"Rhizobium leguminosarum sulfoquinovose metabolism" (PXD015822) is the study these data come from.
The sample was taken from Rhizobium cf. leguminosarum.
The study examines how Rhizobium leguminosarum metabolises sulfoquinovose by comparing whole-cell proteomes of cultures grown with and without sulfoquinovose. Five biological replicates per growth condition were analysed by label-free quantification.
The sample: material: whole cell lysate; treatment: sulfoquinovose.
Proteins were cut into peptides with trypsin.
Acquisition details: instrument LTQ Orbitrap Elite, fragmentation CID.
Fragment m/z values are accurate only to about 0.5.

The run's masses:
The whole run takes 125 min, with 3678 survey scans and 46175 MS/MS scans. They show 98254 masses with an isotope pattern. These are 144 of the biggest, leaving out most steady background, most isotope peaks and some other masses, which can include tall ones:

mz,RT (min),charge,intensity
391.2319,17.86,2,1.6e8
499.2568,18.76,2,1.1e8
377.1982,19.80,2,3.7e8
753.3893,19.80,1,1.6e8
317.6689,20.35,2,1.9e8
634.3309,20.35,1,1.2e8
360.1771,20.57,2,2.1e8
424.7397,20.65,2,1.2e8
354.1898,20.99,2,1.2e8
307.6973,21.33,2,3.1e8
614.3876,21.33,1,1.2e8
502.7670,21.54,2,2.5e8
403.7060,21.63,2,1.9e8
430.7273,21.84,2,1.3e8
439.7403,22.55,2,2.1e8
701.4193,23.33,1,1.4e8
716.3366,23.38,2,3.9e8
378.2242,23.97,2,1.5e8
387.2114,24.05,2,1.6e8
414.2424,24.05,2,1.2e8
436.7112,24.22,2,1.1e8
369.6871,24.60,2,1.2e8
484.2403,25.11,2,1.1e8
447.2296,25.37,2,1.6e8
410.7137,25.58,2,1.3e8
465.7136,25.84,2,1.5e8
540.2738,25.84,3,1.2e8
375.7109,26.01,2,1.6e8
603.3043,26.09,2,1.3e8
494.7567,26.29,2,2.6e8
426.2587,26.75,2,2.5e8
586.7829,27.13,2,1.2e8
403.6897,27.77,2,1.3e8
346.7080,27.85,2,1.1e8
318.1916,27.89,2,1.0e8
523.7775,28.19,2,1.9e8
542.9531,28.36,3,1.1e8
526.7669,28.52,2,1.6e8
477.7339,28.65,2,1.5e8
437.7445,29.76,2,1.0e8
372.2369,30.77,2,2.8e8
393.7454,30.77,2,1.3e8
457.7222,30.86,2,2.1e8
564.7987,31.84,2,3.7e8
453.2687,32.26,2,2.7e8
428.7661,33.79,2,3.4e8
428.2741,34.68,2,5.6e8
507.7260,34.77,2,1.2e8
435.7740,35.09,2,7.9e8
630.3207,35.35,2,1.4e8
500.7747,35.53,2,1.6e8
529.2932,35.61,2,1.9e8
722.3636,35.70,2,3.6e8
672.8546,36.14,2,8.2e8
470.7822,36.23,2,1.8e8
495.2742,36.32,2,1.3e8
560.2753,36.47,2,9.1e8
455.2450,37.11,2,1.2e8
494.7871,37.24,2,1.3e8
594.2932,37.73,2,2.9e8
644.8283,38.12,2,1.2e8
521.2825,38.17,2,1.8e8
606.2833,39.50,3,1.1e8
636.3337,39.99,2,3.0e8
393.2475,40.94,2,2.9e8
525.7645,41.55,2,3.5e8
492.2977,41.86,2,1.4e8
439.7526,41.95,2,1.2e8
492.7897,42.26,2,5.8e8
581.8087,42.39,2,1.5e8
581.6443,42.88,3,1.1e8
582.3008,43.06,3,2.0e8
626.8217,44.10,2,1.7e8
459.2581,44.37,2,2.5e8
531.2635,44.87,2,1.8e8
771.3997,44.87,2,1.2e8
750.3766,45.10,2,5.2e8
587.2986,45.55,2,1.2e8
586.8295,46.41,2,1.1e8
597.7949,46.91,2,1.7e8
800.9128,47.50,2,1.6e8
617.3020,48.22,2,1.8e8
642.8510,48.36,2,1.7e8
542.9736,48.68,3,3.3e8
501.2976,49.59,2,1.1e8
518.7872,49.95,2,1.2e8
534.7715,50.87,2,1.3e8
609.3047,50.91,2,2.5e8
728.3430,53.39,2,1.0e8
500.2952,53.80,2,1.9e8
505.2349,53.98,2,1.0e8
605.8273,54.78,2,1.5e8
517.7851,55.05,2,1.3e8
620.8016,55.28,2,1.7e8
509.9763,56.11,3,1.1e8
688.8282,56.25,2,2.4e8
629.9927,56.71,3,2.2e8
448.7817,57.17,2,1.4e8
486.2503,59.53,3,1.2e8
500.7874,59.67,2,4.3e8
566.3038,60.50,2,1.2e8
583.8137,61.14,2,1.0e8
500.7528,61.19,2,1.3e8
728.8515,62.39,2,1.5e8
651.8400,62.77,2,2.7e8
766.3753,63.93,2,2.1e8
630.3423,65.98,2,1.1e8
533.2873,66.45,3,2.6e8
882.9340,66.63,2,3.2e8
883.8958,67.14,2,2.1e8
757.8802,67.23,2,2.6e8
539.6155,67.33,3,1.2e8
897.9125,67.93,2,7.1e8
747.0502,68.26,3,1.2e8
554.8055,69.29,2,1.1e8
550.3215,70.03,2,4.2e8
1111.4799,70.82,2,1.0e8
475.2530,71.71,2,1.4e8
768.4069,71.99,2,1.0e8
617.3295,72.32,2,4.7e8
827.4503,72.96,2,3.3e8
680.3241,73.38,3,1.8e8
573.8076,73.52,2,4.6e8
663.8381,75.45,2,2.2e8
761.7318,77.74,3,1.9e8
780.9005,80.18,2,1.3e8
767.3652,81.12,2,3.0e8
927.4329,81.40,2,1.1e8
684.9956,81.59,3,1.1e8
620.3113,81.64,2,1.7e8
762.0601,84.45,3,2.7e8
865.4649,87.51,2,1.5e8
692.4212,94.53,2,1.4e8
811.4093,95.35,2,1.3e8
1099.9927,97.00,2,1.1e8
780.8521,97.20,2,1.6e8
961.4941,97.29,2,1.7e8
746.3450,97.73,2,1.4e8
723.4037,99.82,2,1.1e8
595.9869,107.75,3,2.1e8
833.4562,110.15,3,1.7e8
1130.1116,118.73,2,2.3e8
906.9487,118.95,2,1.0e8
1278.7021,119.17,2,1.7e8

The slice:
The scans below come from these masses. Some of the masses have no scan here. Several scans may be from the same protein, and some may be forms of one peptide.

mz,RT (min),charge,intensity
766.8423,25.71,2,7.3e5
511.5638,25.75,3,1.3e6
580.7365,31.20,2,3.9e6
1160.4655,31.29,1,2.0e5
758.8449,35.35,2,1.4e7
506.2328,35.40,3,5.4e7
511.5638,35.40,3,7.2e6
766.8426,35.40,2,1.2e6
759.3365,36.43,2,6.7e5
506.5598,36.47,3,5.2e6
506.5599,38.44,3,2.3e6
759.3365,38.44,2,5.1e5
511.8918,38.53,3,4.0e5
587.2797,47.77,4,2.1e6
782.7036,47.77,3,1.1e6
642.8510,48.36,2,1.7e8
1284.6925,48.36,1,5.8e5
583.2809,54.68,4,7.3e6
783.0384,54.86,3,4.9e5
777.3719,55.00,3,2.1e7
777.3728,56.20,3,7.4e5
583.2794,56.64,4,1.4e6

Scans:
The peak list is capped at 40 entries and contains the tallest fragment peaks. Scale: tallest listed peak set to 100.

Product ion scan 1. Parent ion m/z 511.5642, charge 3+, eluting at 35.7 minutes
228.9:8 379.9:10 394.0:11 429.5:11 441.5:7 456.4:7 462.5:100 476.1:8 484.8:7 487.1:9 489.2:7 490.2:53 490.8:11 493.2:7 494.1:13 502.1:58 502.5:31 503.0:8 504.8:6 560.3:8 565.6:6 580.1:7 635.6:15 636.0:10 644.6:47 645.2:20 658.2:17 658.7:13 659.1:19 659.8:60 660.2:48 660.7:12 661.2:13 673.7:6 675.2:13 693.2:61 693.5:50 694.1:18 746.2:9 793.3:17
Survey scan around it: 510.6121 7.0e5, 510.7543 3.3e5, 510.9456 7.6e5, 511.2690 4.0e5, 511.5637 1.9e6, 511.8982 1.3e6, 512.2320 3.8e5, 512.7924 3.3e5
Candidate sequences:
1. FPEM(ox)EHADANSIR (confident)
Source protein: Copper oxidase (CUJ84_Chr001965, A0A2K9Z267, Rhizobium leguminosarum)
Annotation: 394.0 = b6++ | 462.5 = y12+++ | 487.1 = b8++ | 489.2 = y4 | 493.2 = a4 | 560.3 = y5 | 644.6 = y11++ | 675.2 = y6 | 693.2 = y12++ | 746.2 = y7

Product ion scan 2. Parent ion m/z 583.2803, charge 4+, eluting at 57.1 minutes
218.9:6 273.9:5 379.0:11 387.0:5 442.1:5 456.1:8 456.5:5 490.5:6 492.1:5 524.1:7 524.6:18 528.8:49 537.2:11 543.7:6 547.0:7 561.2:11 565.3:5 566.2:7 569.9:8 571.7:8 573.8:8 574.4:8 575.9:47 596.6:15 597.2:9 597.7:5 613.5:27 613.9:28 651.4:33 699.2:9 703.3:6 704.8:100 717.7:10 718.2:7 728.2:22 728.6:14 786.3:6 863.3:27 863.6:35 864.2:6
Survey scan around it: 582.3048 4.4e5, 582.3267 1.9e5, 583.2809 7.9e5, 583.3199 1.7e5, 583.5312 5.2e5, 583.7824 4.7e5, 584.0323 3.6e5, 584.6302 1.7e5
Candidate sequences:
1. FAC(cam)LIPGHYEAGMHGDVTVAGK (confident)
Source protein: Copper oxidase (CUJ84_Chr001965, A0A2K9Z267, Rhizobium leguminosarum)
Annotation: 379.0 = b3 | 492.1 = b4 | 528.8 = b14+++ | 543.7 = y16+++ | 571.7 = y12++ | 574.4 = y6 | 575.9 = y17+++ | 613.9 = y18+++ | 651.4 = y19+++ | 704.8 = y20+++ | 717.7 = y14++ | 728.6 = y21+++ or b21+++ | 786.3 = y15++ | 863.6 = y17++

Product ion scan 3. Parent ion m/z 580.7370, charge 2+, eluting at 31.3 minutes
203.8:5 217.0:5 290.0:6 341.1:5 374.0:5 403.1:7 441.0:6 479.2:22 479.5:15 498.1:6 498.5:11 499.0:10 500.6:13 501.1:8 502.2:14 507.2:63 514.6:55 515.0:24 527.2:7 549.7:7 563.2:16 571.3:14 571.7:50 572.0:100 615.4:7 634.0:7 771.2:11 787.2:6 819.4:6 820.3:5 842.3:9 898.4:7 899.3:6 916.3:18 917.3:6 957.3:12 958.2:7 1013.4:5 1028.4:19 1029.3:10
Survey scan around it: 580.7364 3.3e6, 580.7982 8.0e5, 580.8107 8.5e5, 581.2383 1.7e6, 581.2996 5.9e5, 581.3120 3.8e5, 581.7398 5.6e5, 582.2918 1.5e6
Candidate sequences:
1. FPEMEHADAN (confident)
Source protein: Copper oxidase (CUJ84_Chr001965, A0A2K9Z267, Rhizobium leguminosarum)
Annotation: 217.0 = a2 | 374.0 = b3 | 479.2 = b8++ | 507.2 = y9++ | 514.6 = b9++ | 527.2 = y5 | 572.0 = precursor-H2O++ | 771.2 = b6 | 787.2 = y7 | 842.3 = b7 | 898.4 = y8-H2O | 916.3 = y8 | 917.3 = y8 isotope | 957.3 = b8 | 958.2 = b8 isotope | 1013.4 = y9 | 1028.4 = b9 | 1029.3 = b9 isotope

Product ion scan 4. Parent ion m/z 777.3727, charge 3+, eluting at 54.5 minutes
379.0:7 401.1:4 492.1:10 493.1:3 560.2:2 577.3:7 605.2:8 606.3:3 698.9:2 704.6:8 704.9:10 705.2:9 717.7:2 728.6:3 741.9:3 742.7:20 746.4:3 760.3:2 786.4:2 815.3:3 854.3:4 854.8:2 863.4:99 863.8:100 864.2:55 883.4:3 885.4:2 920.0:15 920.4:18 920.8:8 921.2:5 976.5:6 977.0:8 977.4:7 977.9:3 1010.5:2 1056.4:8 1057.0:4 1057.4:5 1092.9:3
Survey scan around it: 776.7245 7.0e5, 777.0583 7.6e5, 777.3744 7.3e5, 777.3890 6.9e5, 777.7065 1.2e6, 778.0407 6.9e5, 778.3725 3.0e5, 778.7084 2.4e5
Same neutral mass as scan 2, in a different charge state, but 3 min earlier. The peaks in common include that scan's b3, b4, y14++, y15++, y17++ and y20+++.
Candidate sequences:
1. FAC(cam)LIPGHYEAGMHGDVTVAGK (probable)
Source protein: Copper oxidase (CUJ84_Chr001965, A0A2K9Z267, Rhizobium leguminosarum)
Annotation: 379.0 = b3 | 492.1 = b4 | 493.1 = b4 isotope | 605.2 = b5 | 606.3 = b5 isotope | 704.9 = y20+++ | 717.7 = y14++ | 746.4 = y8 | 786.4 = y15++ | 863.8 = y17++ | 883.4 = y9 | 920.4 = y18++ | 976.5 = y19++ | 1056.4 = y20++

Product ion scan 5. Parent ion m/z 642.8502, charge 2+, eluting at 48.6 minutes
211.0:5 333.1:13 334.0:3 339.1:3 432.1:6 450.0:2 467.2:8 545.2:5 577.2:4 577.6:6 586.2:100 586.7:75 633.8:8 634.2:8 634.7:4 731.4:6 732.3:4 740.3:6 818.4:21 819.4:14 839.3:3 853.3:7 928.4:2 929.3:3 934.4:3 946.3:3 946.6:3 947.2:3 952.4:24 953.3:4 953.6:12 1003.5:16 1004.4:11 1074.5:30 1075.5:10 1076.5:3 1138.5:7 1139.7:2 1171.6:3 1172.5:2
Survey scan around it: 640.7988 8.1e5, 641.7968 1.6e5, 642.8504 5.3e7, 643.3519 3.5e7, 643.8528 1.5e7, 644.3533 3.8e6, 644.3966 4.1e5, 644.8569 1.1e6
Candidate sequences:
1. LPAGQSGEIVWK (confident)
Source protein: Copper oxidase (CUJ84_Chr001965, A0A2K9Z267, Rhizobium leguminosarum)
Annotation: 211.0 = b2 | 333.1 = y2 | 339.1 = b4 | 432.1 = y3 | 467.2 = b5 | 545.2 = y4 | 577.2 = y11-H2O++ | 586.2 = y11++ | 633.8 = precursor-H2O++ | 731.4 = y6 | 740.3 = b8 | 818.4 = y7 | 819.4 = y7 isotope | 853.3 = b9 | 928.4 = y8-H2O | 934.4 = b10-H2O | 946.3 = y8 | 952.4 = b10 | 953.3 = b10 isotope | 1003.5 = y9 | 1004.4 = y9 isotope | 1074.5 = y10 | 1075.5 = y10 isotope | 1138.5 = b11 | 1171.6 = y11 | 1172.5 = y11 isotope

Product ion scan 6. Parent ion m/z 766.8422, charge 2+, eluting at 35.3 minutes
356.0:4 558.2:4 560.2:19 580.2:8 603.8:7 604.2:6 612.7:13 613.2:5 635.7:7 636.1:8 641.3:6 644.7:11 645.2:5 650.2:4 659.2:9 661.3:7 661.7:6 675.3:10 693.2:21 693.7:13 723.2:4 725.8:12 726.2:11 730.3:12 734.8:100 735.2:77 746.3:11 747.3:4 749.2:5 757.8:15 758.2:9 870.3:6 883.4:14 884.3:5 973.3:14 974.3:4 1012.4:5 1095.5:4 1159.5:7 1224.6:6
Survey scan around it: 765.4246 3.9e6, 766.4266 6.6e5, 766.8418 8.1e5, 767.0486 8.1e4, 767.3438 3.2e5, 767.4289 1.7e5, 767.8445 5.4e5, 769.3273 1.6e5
The same neutral mass as scan 1, in a different charge state and at about the same time. Recurring here: scan 1's y5, y6, y7, y11++ and y12++.
Candidate sequences:
1. FPEM(ox)EHADANSIR (confident)
Source protein: Copper oxidase (CUJ84_Chr001965, A0A2K9Z267, Rhizobium leguminosarum)
Annotation: 356.0 = b3-H2O | 560.2 = y5 | 580.2 = y10++ or b10++ | 635.7 = y11-H2O++ | 644.7 = y11++ | 650.2 = b5 | 675.3 = y6 | 693.2 = y12++ | 746.3 = y7 | 747.3 = y7 isotope | 757.8 = precursor-H2O++ | 883.4 = y8 | 884.3 = y8 isotope | 973.3 = b8 | 974.3 = b8 isotope | 1012.4 = y9 | 1159.5 = y10

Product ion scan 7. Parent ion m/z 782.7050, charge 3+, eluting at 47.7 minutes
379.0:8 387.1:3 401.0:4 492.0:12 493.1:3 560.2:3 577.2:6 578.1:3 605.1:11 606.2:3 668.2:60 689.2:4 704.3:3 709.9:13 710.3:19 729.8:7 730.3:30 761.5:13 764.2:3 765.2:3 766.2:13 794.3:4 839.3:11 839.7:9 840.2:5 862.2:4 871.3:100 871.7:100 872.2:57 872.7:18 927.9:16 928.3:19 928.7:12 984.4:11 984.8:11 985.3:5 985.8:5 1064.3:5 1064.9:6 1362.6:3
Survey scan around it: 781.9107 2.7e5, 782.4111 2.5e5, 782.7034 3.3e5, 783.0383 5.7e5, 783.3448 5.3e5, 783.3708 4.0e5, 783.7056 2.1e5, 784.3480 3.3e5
Against scan 4, the neutral mass is about 16.00 Da heavier. Recurring here: that scan's b3, b4 and b5. Shifted by that mass, divided by the ion's charge: that scan's y15++ to 794.3, y17++ to 871.3, y18++ to 928.3, y19++ to 984.4, y20++ to 1064.3.
Candidate sequences:
1. FAC(cam)LIPGHYEAGM(ox)HGDVTVAGK (probable)
Source protein: Copper oxidase (CUJ84_Chr001965, A0A2K9Z267, Rhizobium leguminosarum)
Annotation: 379.0 = b3 | 492.0 = b4 | 493.1 = b4 isotope | 577.2 = a5 | 605.1 = b5 | 606.2 = b5 isotope | 689.2 = y7 | 710.3 = y20+++ | 794.3 = y15++ | 862.2 = y17-H2O++ | 871.3 = y17++ | 928.3 = y18++ | 984.4 = y19++ | 1064.3 = y20++

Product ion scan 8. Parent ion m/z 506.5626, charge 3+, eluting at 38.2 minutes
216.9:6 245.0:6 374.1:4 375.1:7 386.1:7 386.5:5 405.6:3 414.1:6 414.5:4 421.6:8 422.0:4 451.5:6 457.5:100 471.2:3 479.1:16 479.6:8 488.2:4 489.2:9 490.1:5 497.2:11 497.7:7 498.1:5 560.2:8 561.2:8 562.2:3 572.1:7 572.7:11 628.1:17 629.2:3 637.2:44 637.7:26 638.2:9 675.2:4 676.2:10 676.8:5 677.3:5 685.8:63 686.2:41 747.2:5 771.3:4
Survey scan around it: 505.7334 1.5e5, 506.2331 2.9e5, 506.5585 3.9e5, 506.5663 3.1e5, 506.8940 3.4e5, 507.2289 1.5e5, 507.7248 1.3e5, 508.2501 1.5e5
Relative to scan 1, the neutral mass is about 15.00 Da lighter. Shifted by that mass, divided by the ion's charge: scan 1's b6++ to 386.1, b8++ to 479.1, y11++ to 637.2, y12++ to 685.8, y12+++ to 457.5.
Candidate sequences:
1. FPEMEHADAN(deam)SIR (probable)
Source protein: Copper oxidase (CUJ84_Chr001965, A0A2K9Z267, Rhizobium leguminosarum)
Annotation: 245.0 = b2 | 375.1 = y3 | 386.1 = b6++ | 421.6 = b7++ | 457.5 = y12+++ | 479.1 = b8++ | 572.1 = b10++ | 628.1 = y11-H2O++ | 637.2 = y11++ | 676.2 = y6 | 685.8 = y12++ | 747.2 = y7 | 771.3 = b6

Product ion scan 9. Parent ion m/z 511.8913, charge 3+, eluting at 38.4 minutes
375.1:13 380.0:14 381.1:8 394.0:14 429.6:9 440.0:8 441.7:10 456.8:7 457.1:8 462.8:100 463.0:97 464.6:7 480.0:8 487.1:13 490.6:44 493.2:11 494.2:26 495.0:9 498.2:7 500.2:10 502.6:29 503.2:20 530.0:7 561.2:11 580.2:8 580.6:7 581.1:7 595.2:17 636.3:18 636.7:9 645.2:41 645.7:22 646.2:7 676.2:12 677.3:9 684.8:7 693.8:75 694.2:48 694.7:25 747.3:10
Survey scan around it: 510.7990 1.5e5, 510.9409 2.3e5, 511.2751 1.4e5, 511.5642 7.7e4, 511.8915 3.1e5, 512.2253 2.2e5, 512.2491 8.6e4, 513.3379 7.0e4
Relative to scan 1, this peptide measures about 0.98 Da heavier. The peaks in common include that scan's b6++, b8++ and y12+++.
Candidate sequences:
1. FPEM(ox)EHADAN(deam)SIR (confident)
Source protein: Copper oxidase (CUJ84_Chr001965, A0A2K9Z267, Rhizobium leguminosarum)
Annotation: 375.1 = y3 | 394.0 = b6++ | 429.6 = b7++ | 462.8 = y12+++ | 487.1 = b8++ | 498.2 = y9-H2O++ | 503.2 = b4-H2O | 561.2 = y5 | 580.2 = b10++ | 645.2 = y11++ | 676.2 = y6 | 684.8 = y12-H2O++ | 693.8 = y12++ | 747.3 = y7

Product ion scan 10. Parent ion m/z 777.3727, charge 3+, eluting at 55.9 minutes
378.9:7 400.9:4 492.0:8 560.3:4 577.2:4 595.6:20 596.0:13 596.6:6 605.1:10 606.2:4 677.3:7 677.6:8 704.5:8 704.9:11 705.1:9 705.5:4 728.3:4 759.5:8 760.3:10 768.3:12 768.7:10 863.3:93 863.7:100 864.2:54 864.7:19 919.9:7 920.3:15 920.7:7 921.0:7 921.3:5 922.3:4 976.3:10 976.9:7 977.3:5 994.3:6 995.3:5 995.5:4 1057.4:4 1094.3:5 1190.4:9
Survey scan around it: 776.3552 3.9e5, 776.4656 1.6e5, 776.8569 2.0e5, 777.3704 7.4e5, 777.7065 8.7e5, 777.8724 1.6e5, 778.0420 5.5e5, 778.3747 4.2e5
The same precursor as scan 4. Shared peaks include scan 4's b3, b4, b5, y17++, y18++, y19++ and y20+++.
Candidate sequences:
1. FAC(cam)LIPGHYEAGMHGDVTVAGK (possible)
Source protein: Copper oxidase (CUJ84_Chr001965, A0A2K9Z267, Rhizobium leguminosarum), if the peptide is right
Annotation: 378.9 = b3 | 492.0 = b4 | 577.2 = a5 | 605.1 = b5 | 606.2 = b5 isotope | 704.9 = y20+++ | 863.7 = y17++ | 920.3 = y18++ | 976.3 = y19++

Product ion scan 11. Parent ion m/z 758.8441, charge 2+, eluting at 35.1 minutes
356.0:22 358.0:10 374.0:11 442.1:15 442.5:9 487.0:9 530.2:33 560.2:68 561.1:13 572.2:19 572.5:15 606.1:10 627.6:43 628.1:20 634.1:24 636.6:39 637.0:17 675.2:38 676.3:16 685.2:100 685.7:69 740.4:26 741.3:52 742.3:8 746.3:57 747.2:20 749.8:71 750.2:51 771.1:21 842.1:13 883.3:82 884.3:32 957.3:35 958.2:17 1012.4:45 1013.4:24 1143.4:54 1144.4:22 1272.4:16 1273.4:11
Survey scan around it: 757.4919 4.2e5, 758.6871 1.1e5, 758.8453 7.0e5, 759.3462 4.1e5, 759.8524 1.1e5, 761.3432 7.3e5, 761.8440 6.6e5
Compared with scan 6, the neutral mass is about 16.00 Da lighter. Recurring here: scan 6's y5, y6, y7, y8 and y9. Moved by the same mass, divided by the ion's charge: that scan's b5 to 634.1, b8 to 957.3, y10 to 1143.4, y11++ to 636.6, y12++ to 685.2.
Candidate sequences:
1. FPEMEHADANSIR (confident)
Source protein: Copper oxidase (CUJ84_Chr001965, A0A2K9Z267, Rhizobium leguminosarum)
Annotation: 356.0 = b3-H2O | 358.0 = y3-NH3 | 374.0 = b3 | 442.1 = y8++ | 487.0 = b4-H2O | 560.2 = y5 | 561.1 = y5 isotope | 572.2 = y10++ | 606.1 = a5 or b11-H2O++ | 634.1 = b5 | 636.6 = y11++ | 675.2 = y6 | 676.3 = y6 isotope | 685.2 = y12++ | 746.3 = y7 | 747.2 = y7 isotope | 749.8 = precursor-H2O++ | 771.1 = b6 | 842.1 = b7 | 883.3 = y8 | 884.3 = y8 isotope | 957.3 = b8 | 958.2 = b8 isotope | 1012.4 = y9 | 1013.4 = y9 isotope | 1143.4 = y10 | 1144.4 = y10 isotope | 1272.4 = y11 | 1273.4 = y11 isotope

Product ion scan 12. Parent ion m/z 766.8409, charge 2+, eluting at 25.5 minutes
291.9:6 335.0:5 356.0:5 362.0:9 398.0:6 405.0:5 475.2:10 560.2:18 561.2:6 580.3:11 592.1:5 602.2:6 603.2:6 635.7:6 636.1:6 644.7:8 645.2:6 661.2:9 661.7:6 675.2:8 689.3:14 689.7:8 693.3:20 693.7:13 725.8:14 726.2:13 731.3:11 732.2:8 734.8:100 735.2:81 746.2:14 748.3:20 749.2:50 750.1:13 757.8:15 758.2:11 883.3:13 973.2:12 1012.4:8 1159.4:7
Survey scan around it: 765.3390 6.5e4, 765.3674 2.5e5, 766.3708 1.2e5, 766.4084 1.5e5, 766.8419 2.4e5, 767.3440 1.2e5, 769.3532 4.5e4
Same precursor as scan 6, but 10 min earlier. The peaks in common include that scan's y5, y6, y7, y8, y9, y10, y11++ and y12++.
Candidate sequences:
1. FPEM(ox)EHADANSIR (confident)
Source protein: Copper oxidase (CUJ84_Chr001965, A0A2K9Z267, Rhizobium leguminosarum)
Annotation: 356.0 = b3-H2O | 560.2 = y5 | 561.2 = y5 isotope | 580.3 = y10++ | 635.7 = y11-H2O++ | 644.7 = y11++ | 675.2 = y6 | 693.3 = y12++ | 746.2 = y7 | 757.8 = precursor-H2O++ | 883.3 = y8 | 973.2 = b8 | 1012.4 = y9 | 1159.4 = y10

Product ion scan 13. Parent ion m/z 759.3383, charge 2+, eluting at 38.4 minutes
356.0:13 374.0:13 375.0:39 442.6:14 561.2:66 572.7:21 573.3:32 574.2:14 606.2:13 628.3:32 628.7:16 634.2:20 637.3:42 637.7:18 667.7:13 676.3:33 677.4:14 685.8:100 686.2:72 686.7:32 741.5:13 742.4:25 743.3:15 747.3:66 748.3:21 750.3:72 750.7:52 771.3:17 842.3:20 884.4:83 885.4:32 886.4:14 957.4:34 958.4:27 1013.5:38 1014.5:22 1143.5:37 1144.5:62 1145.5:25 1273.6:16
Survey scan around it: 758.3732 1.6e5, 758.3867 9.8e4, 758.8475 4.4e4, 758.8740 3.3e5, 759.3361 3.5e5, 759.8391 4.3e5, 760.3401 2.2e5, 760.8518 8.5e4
The same neutral mass as scan 8, at another charge and at about the same time. Shared peaks include that scan's b6, y3, y6, y7, y11++ and y12++.
Candidate sequences:
1. FPEMEHADAN(deam)SIR (confident)
Source protein: Copper oxidase (CUJ84_Chr001965, A0A2K9Z267, Rhizobium leguminosarum)
Annotation: 356.0 = b3-H2O | 374.0 = b3 or y7++ | 375.0 = y3 | 442.6 = y8++ | 561.2 = y5 | 572.7 = y10++ or b10++ | 606.2 = a5 | 634.2 = b5 | 637.3 = y11++ | 676.3 = y6 | 677.4 = y6 isotope | 685.8 = y12++ | 747.3 = y7 | 748.3 = y7 isotope | 750.3 = precursor-H2O++ | 771.3 = b6 | 842.3 = b7 | 884.4 = y8 | 885.4 = y8 isotope | 957.4 = b8 | 1013.5 = y9 | 1014.5 = y9 isotope | 1143.5 = b10 | 1144.5 = y10 | 1145.5 = y10 isotope | 1273.6 = y11

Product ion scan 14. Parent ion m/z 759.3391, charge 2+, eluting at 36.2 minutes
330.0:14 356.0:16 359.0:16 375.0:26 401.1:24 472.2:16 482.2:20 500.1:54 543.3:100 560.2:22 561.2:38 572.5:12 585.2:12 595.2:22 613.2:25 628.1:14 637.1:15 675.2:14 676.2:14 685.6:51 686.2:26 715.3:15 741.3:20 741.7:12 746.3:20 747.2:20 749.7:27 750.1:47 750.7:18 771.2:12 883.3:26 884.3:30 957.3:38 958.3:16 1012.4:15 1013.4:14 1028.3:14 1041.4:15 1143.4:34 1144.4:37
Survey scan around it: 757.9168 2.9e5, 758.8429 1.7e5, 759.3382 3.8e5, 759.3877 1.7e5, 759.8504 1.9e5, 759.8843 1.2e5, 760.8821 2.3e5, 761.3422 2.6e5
The same precursor as scan 13, but 2 min earlier. Shared peaks include that scan's y3, y5, y6, y7, y8, y9, y10 and y12++.
Candidate sequences:
1. FPEMEHADAN(deam)SIR (confident)
Source protein: Copper oxidase (CUJ84_Chr001965, A0A2K9Z267, Rhizobium leguminosarum)
Annotation: 356.0 = b3-H2O | 375.0 = y3 | 472.2 = y4-H2O | 561.2 = y5 | 676.2 = y6 | 685.6 = y12++ | 747.2 = y7 | 750.1 = precursor-H2O++ | 771.2 = b6 | 884.3 = y8 | 957.3 = b8 | 958.3 = b8 isotope | 1013.4 = y9 | 1028.3 = b9 | 1143.4 = b10 | 1144.4 = y10

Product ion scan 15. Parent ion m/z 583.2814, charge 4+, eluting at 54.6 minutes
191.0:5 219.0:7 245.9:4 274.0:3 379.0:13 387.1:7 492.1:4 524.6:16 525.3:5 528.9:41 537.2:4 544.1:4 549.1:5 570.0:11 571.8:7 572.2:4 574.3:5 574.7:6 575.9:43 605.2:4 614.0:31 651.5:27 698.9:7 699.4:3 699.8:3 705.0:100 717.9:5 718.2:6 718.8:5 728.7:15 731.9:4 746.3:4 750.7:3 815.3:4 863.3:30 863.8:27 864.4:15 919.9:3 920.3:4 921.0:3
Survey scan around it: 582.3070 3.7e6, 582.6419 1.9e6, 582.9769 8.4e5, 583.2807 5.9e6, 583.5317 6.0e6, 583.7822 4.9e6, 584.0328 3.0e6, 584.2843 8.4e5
The same neutral mass as scan 4, in a different charge state and at about the same time. Recurring here: scan 4's b3, b4, b5, y8, y14++, y17++ and y20+++.
Candidate sequences:
1. FAC(cam)LIPGHYEAGMHGDVTVAGK (confident)
Source protein: Copper oxidase (CUJ84_Chr001965, A0A2K9Z267, Rhizobium leguminosarum)
Annotation: 191.0 = a2 | 219.0 = b2 | 379.0 = b3 | 492.1 = b4 | 524.6 = y15+++ | 528.9 = b14+++ | 570.0 = y17-H2O+++ | 571.8 = y12++ | 574.3 = y6 | 575.9 = y17+++ | 605.2 = b5 | 614.0 = y18+++ | 651.5 = y19+++ | 705.0 = y20+++ | 717.9 = y14++ | 728.7 = y21+++ or b21+++ | 746.3 = y8 | 863.3 = y17++

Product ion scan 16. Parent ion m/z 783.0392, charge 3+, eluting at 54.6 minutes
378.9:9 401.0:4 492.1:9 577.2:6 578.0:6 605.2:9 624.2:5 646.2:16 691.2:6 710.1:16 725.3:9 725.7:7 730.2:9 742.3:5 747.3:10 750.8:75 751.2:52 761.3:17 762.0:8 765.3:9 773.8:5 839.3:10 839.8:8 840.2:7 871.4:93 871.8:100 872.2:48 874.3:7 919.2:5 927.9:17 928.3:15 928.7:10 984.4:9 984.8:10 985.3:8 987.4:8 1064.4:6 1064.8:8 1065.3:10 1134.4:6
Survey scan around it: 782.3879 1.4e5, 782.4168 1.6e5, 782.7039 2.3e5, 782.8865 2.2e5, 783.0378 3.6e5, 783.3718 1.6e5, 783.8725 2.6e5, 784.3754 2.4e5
Candidate sequences:
1. FAC(cam)LIPGHYEAGM(ox)HGDVTVAGK selected as M+1 (possible)
Source protein: Copper oxidase (CUJ84_Chr001965, A0A2K9Z267, Rhizobium leguminosarum), if the peptide is right
Annotation: 378.9 = b3 | 492.1 = b4 | 577.2 = a5 | 605.2 = b5 | 710.1 = y20+++ | 725.7 = y14++ | 871.8 = y17++ | 927.9 = y18++ | 984.8 = y19++ | 1064.4 = y20++

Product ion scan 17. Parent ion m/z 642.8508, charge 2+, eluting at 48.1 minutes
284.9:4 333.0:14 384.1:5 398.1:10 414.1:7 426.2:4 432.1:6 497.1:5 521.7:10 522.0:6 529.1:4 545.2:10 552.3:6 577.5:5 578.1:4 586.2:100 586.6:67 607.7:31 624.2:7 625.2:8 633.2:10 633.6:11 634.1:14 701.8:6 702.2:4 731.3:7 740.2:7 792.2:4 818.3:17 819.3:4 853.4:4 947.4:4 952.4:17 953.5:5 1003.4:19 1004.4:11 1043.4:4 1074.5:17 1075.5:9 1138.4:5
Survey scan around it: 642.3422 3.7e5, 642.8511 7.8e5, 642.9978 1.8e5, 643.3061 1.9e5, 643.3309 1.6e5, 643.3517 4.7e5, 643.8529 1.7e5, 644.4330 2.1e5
Same precursor as scan 5. Shared peaks include that scan's y2, y3, y4, y6, y7, y9, y10 and y11++.
Candidate sequences:
1. LPAGQSGEIVWK (confident)
Source protein: Copper oxidase (CUJ84_Chr001965, A0A2K9Z267, Rhizobium leguminosarum)
Annotation: 333.0 = y2 | 414.1 = y3-H2O | 432.1 = y3 | 545.2 = y4 | 586.2 = y11++ | 633.6 = precursor-H2O++ | 731.3 = y6 | 740.2 = b8 | 818.3 = y7 | 819.3 = y7 isotope | 853.4 = b9 | 952.4 = b10 | 953.5 = b10 isotope | 1003.4 = y9 | 1004.4 = y9 isotope | 1074.5 = y10 | 1075.5 = y10 isotope | 1138.4 = b11

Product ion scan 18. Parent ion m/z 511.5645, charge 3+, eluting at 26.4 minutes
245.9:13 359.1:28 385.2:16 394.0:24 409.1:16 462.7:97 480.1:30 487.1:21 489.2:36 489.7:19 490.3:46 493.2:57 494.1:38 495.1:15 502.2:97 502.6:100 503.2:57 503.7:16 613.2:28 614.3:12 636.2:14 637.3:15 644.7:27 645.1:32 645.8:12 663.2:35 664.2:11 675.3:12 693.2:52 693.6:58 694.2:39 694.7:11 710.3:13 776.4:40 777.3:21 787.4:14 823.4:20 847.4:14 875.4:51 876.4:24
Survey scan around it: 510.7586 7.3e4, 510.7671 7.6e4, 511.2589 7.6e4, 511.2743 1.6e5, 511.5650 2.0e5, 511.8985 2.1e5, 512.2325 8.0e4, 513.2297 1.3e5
The same precursor as scan 1, but 9 min earlier. Recurring here: scan 1's b8++, y4, y6, y11++, y12++ and y12+++.
Candidate sequences:
1. FPEM(ox)EHADANSIR (confident)
Source protein: Copper oxidase (CUJ84_Chr001965, A0A2K9Z267, Rhizobium leguminosarum)
Annotation: 385.2 = b6-H2O++ | 462.7 = y12+++ | 487.1 = b8++ | 489.2 = y4 | 645.1 = y11++ | 675.3 = y6 | 693.6 = y12++ | 787.4 = b6

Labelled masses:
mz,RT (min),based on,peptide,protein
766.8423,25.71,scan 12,FPEM(ox)EHADANSIR,Copper oxidase (A0A2K9Z267)
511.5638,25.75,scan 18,FPEM(ox)EHADANSIR,Copper oxidase (A0A2K9Z267)
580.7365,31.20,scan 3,FPEMEHADAN,Copper oxidase (A0A2K9Z267)
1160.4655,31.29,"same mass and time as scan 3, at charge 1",FPEMEHADAN,Copper oxidase (A0A2K9Z267)
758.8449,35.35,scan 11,FPEMEHADANSIR,Copper oxidase (A0A2K9Z267)
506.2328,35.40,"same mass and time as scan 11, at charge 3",FPEMEHADANSIR,Copper oxidase (A0A2K9Z267)
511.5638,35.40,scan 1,FPEM(ox)EHADANSIR,Copper oxidase (A0A2K9Z267)
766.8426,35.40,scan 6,FPEM(ox)EHADANSIR,Copper oxidase (A0A2K9Z267)
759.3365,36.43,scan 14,FPEMEHADAN(deam)SIR,Copper oxidase (A0A2K9Z267)
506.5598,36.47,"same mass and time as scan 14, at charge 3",FPEMEHADAN(deam)SIR,Copper oxidase (A0A2K9Z267)
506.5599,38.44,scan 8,FPEMEHADAN(deam)SIR,Copper oxidase (A0A2K9Z267)
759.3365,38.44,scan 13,FPEMEHADAN(deam)SIR,Copper oxidase (A0A2K9Z267)
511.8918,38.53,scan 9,FPEM(ox)EHADAN(deam)SIR,Copper oxidase (A0A2K9Z267)
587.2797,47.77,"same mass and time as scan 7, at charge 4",FAC(cam)LIPGHYEAGM(ox)HGDVTVAGK,Copper oxidase (A0A2K9Z267)
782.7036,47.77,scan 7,FAC(cam)LIPGHYEAGM(ox)HGDVTVAGK,Copper oxidase (A0A2K9Z267)
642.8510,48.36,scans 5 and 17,LPAGQSGEIVWK,Copper oxidase (A0A2K9Z267)
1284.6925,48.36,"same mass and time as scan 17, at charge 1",LPAGQSGEIVWK,Copper oxidase (A0A2K9Z267)
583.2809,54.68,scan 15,FAC(cam)LIPGHYEAGMHGDVTVAGK,Copper oxidase (A0A2K9Z267)
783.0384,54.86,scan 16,FAC(cam)LIPGHYEAGM(ox)HGDVTVAGK selected as M+1 (uncertain),"Copper oxidase (A0A2K9Z267), if the peptide is right"
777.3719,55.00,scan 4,FAC(cam)LIPGHYEAGMHGDVTVAGK,Copper oxidase (A0A2K9Z267)
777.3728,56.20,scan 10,FAC(cam)LIPGHYEAGMHGDVTVAGK (uncertain),"Copper oxidase (A0A2K9Z267), if the peptide is right"
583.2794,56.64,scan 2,FAC(cam)LIPGHYEAGMHGDVTVAGK,Copper oxidase (A0A2K9Z267)

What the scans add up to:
- Scans 1, 2, 3, 4, 5, 6, 7, 8, 9, 11, 12, 13, 14, 15, 17 and 18: 4 peptides of Copper oxidase (CUJ84_Chr001965, A0A2K9Z267, Rhizobium leguminosarum). These scans cover residues 105-129 and 138-159 of its 159 residues. Scans 10 and 16 may belong here too.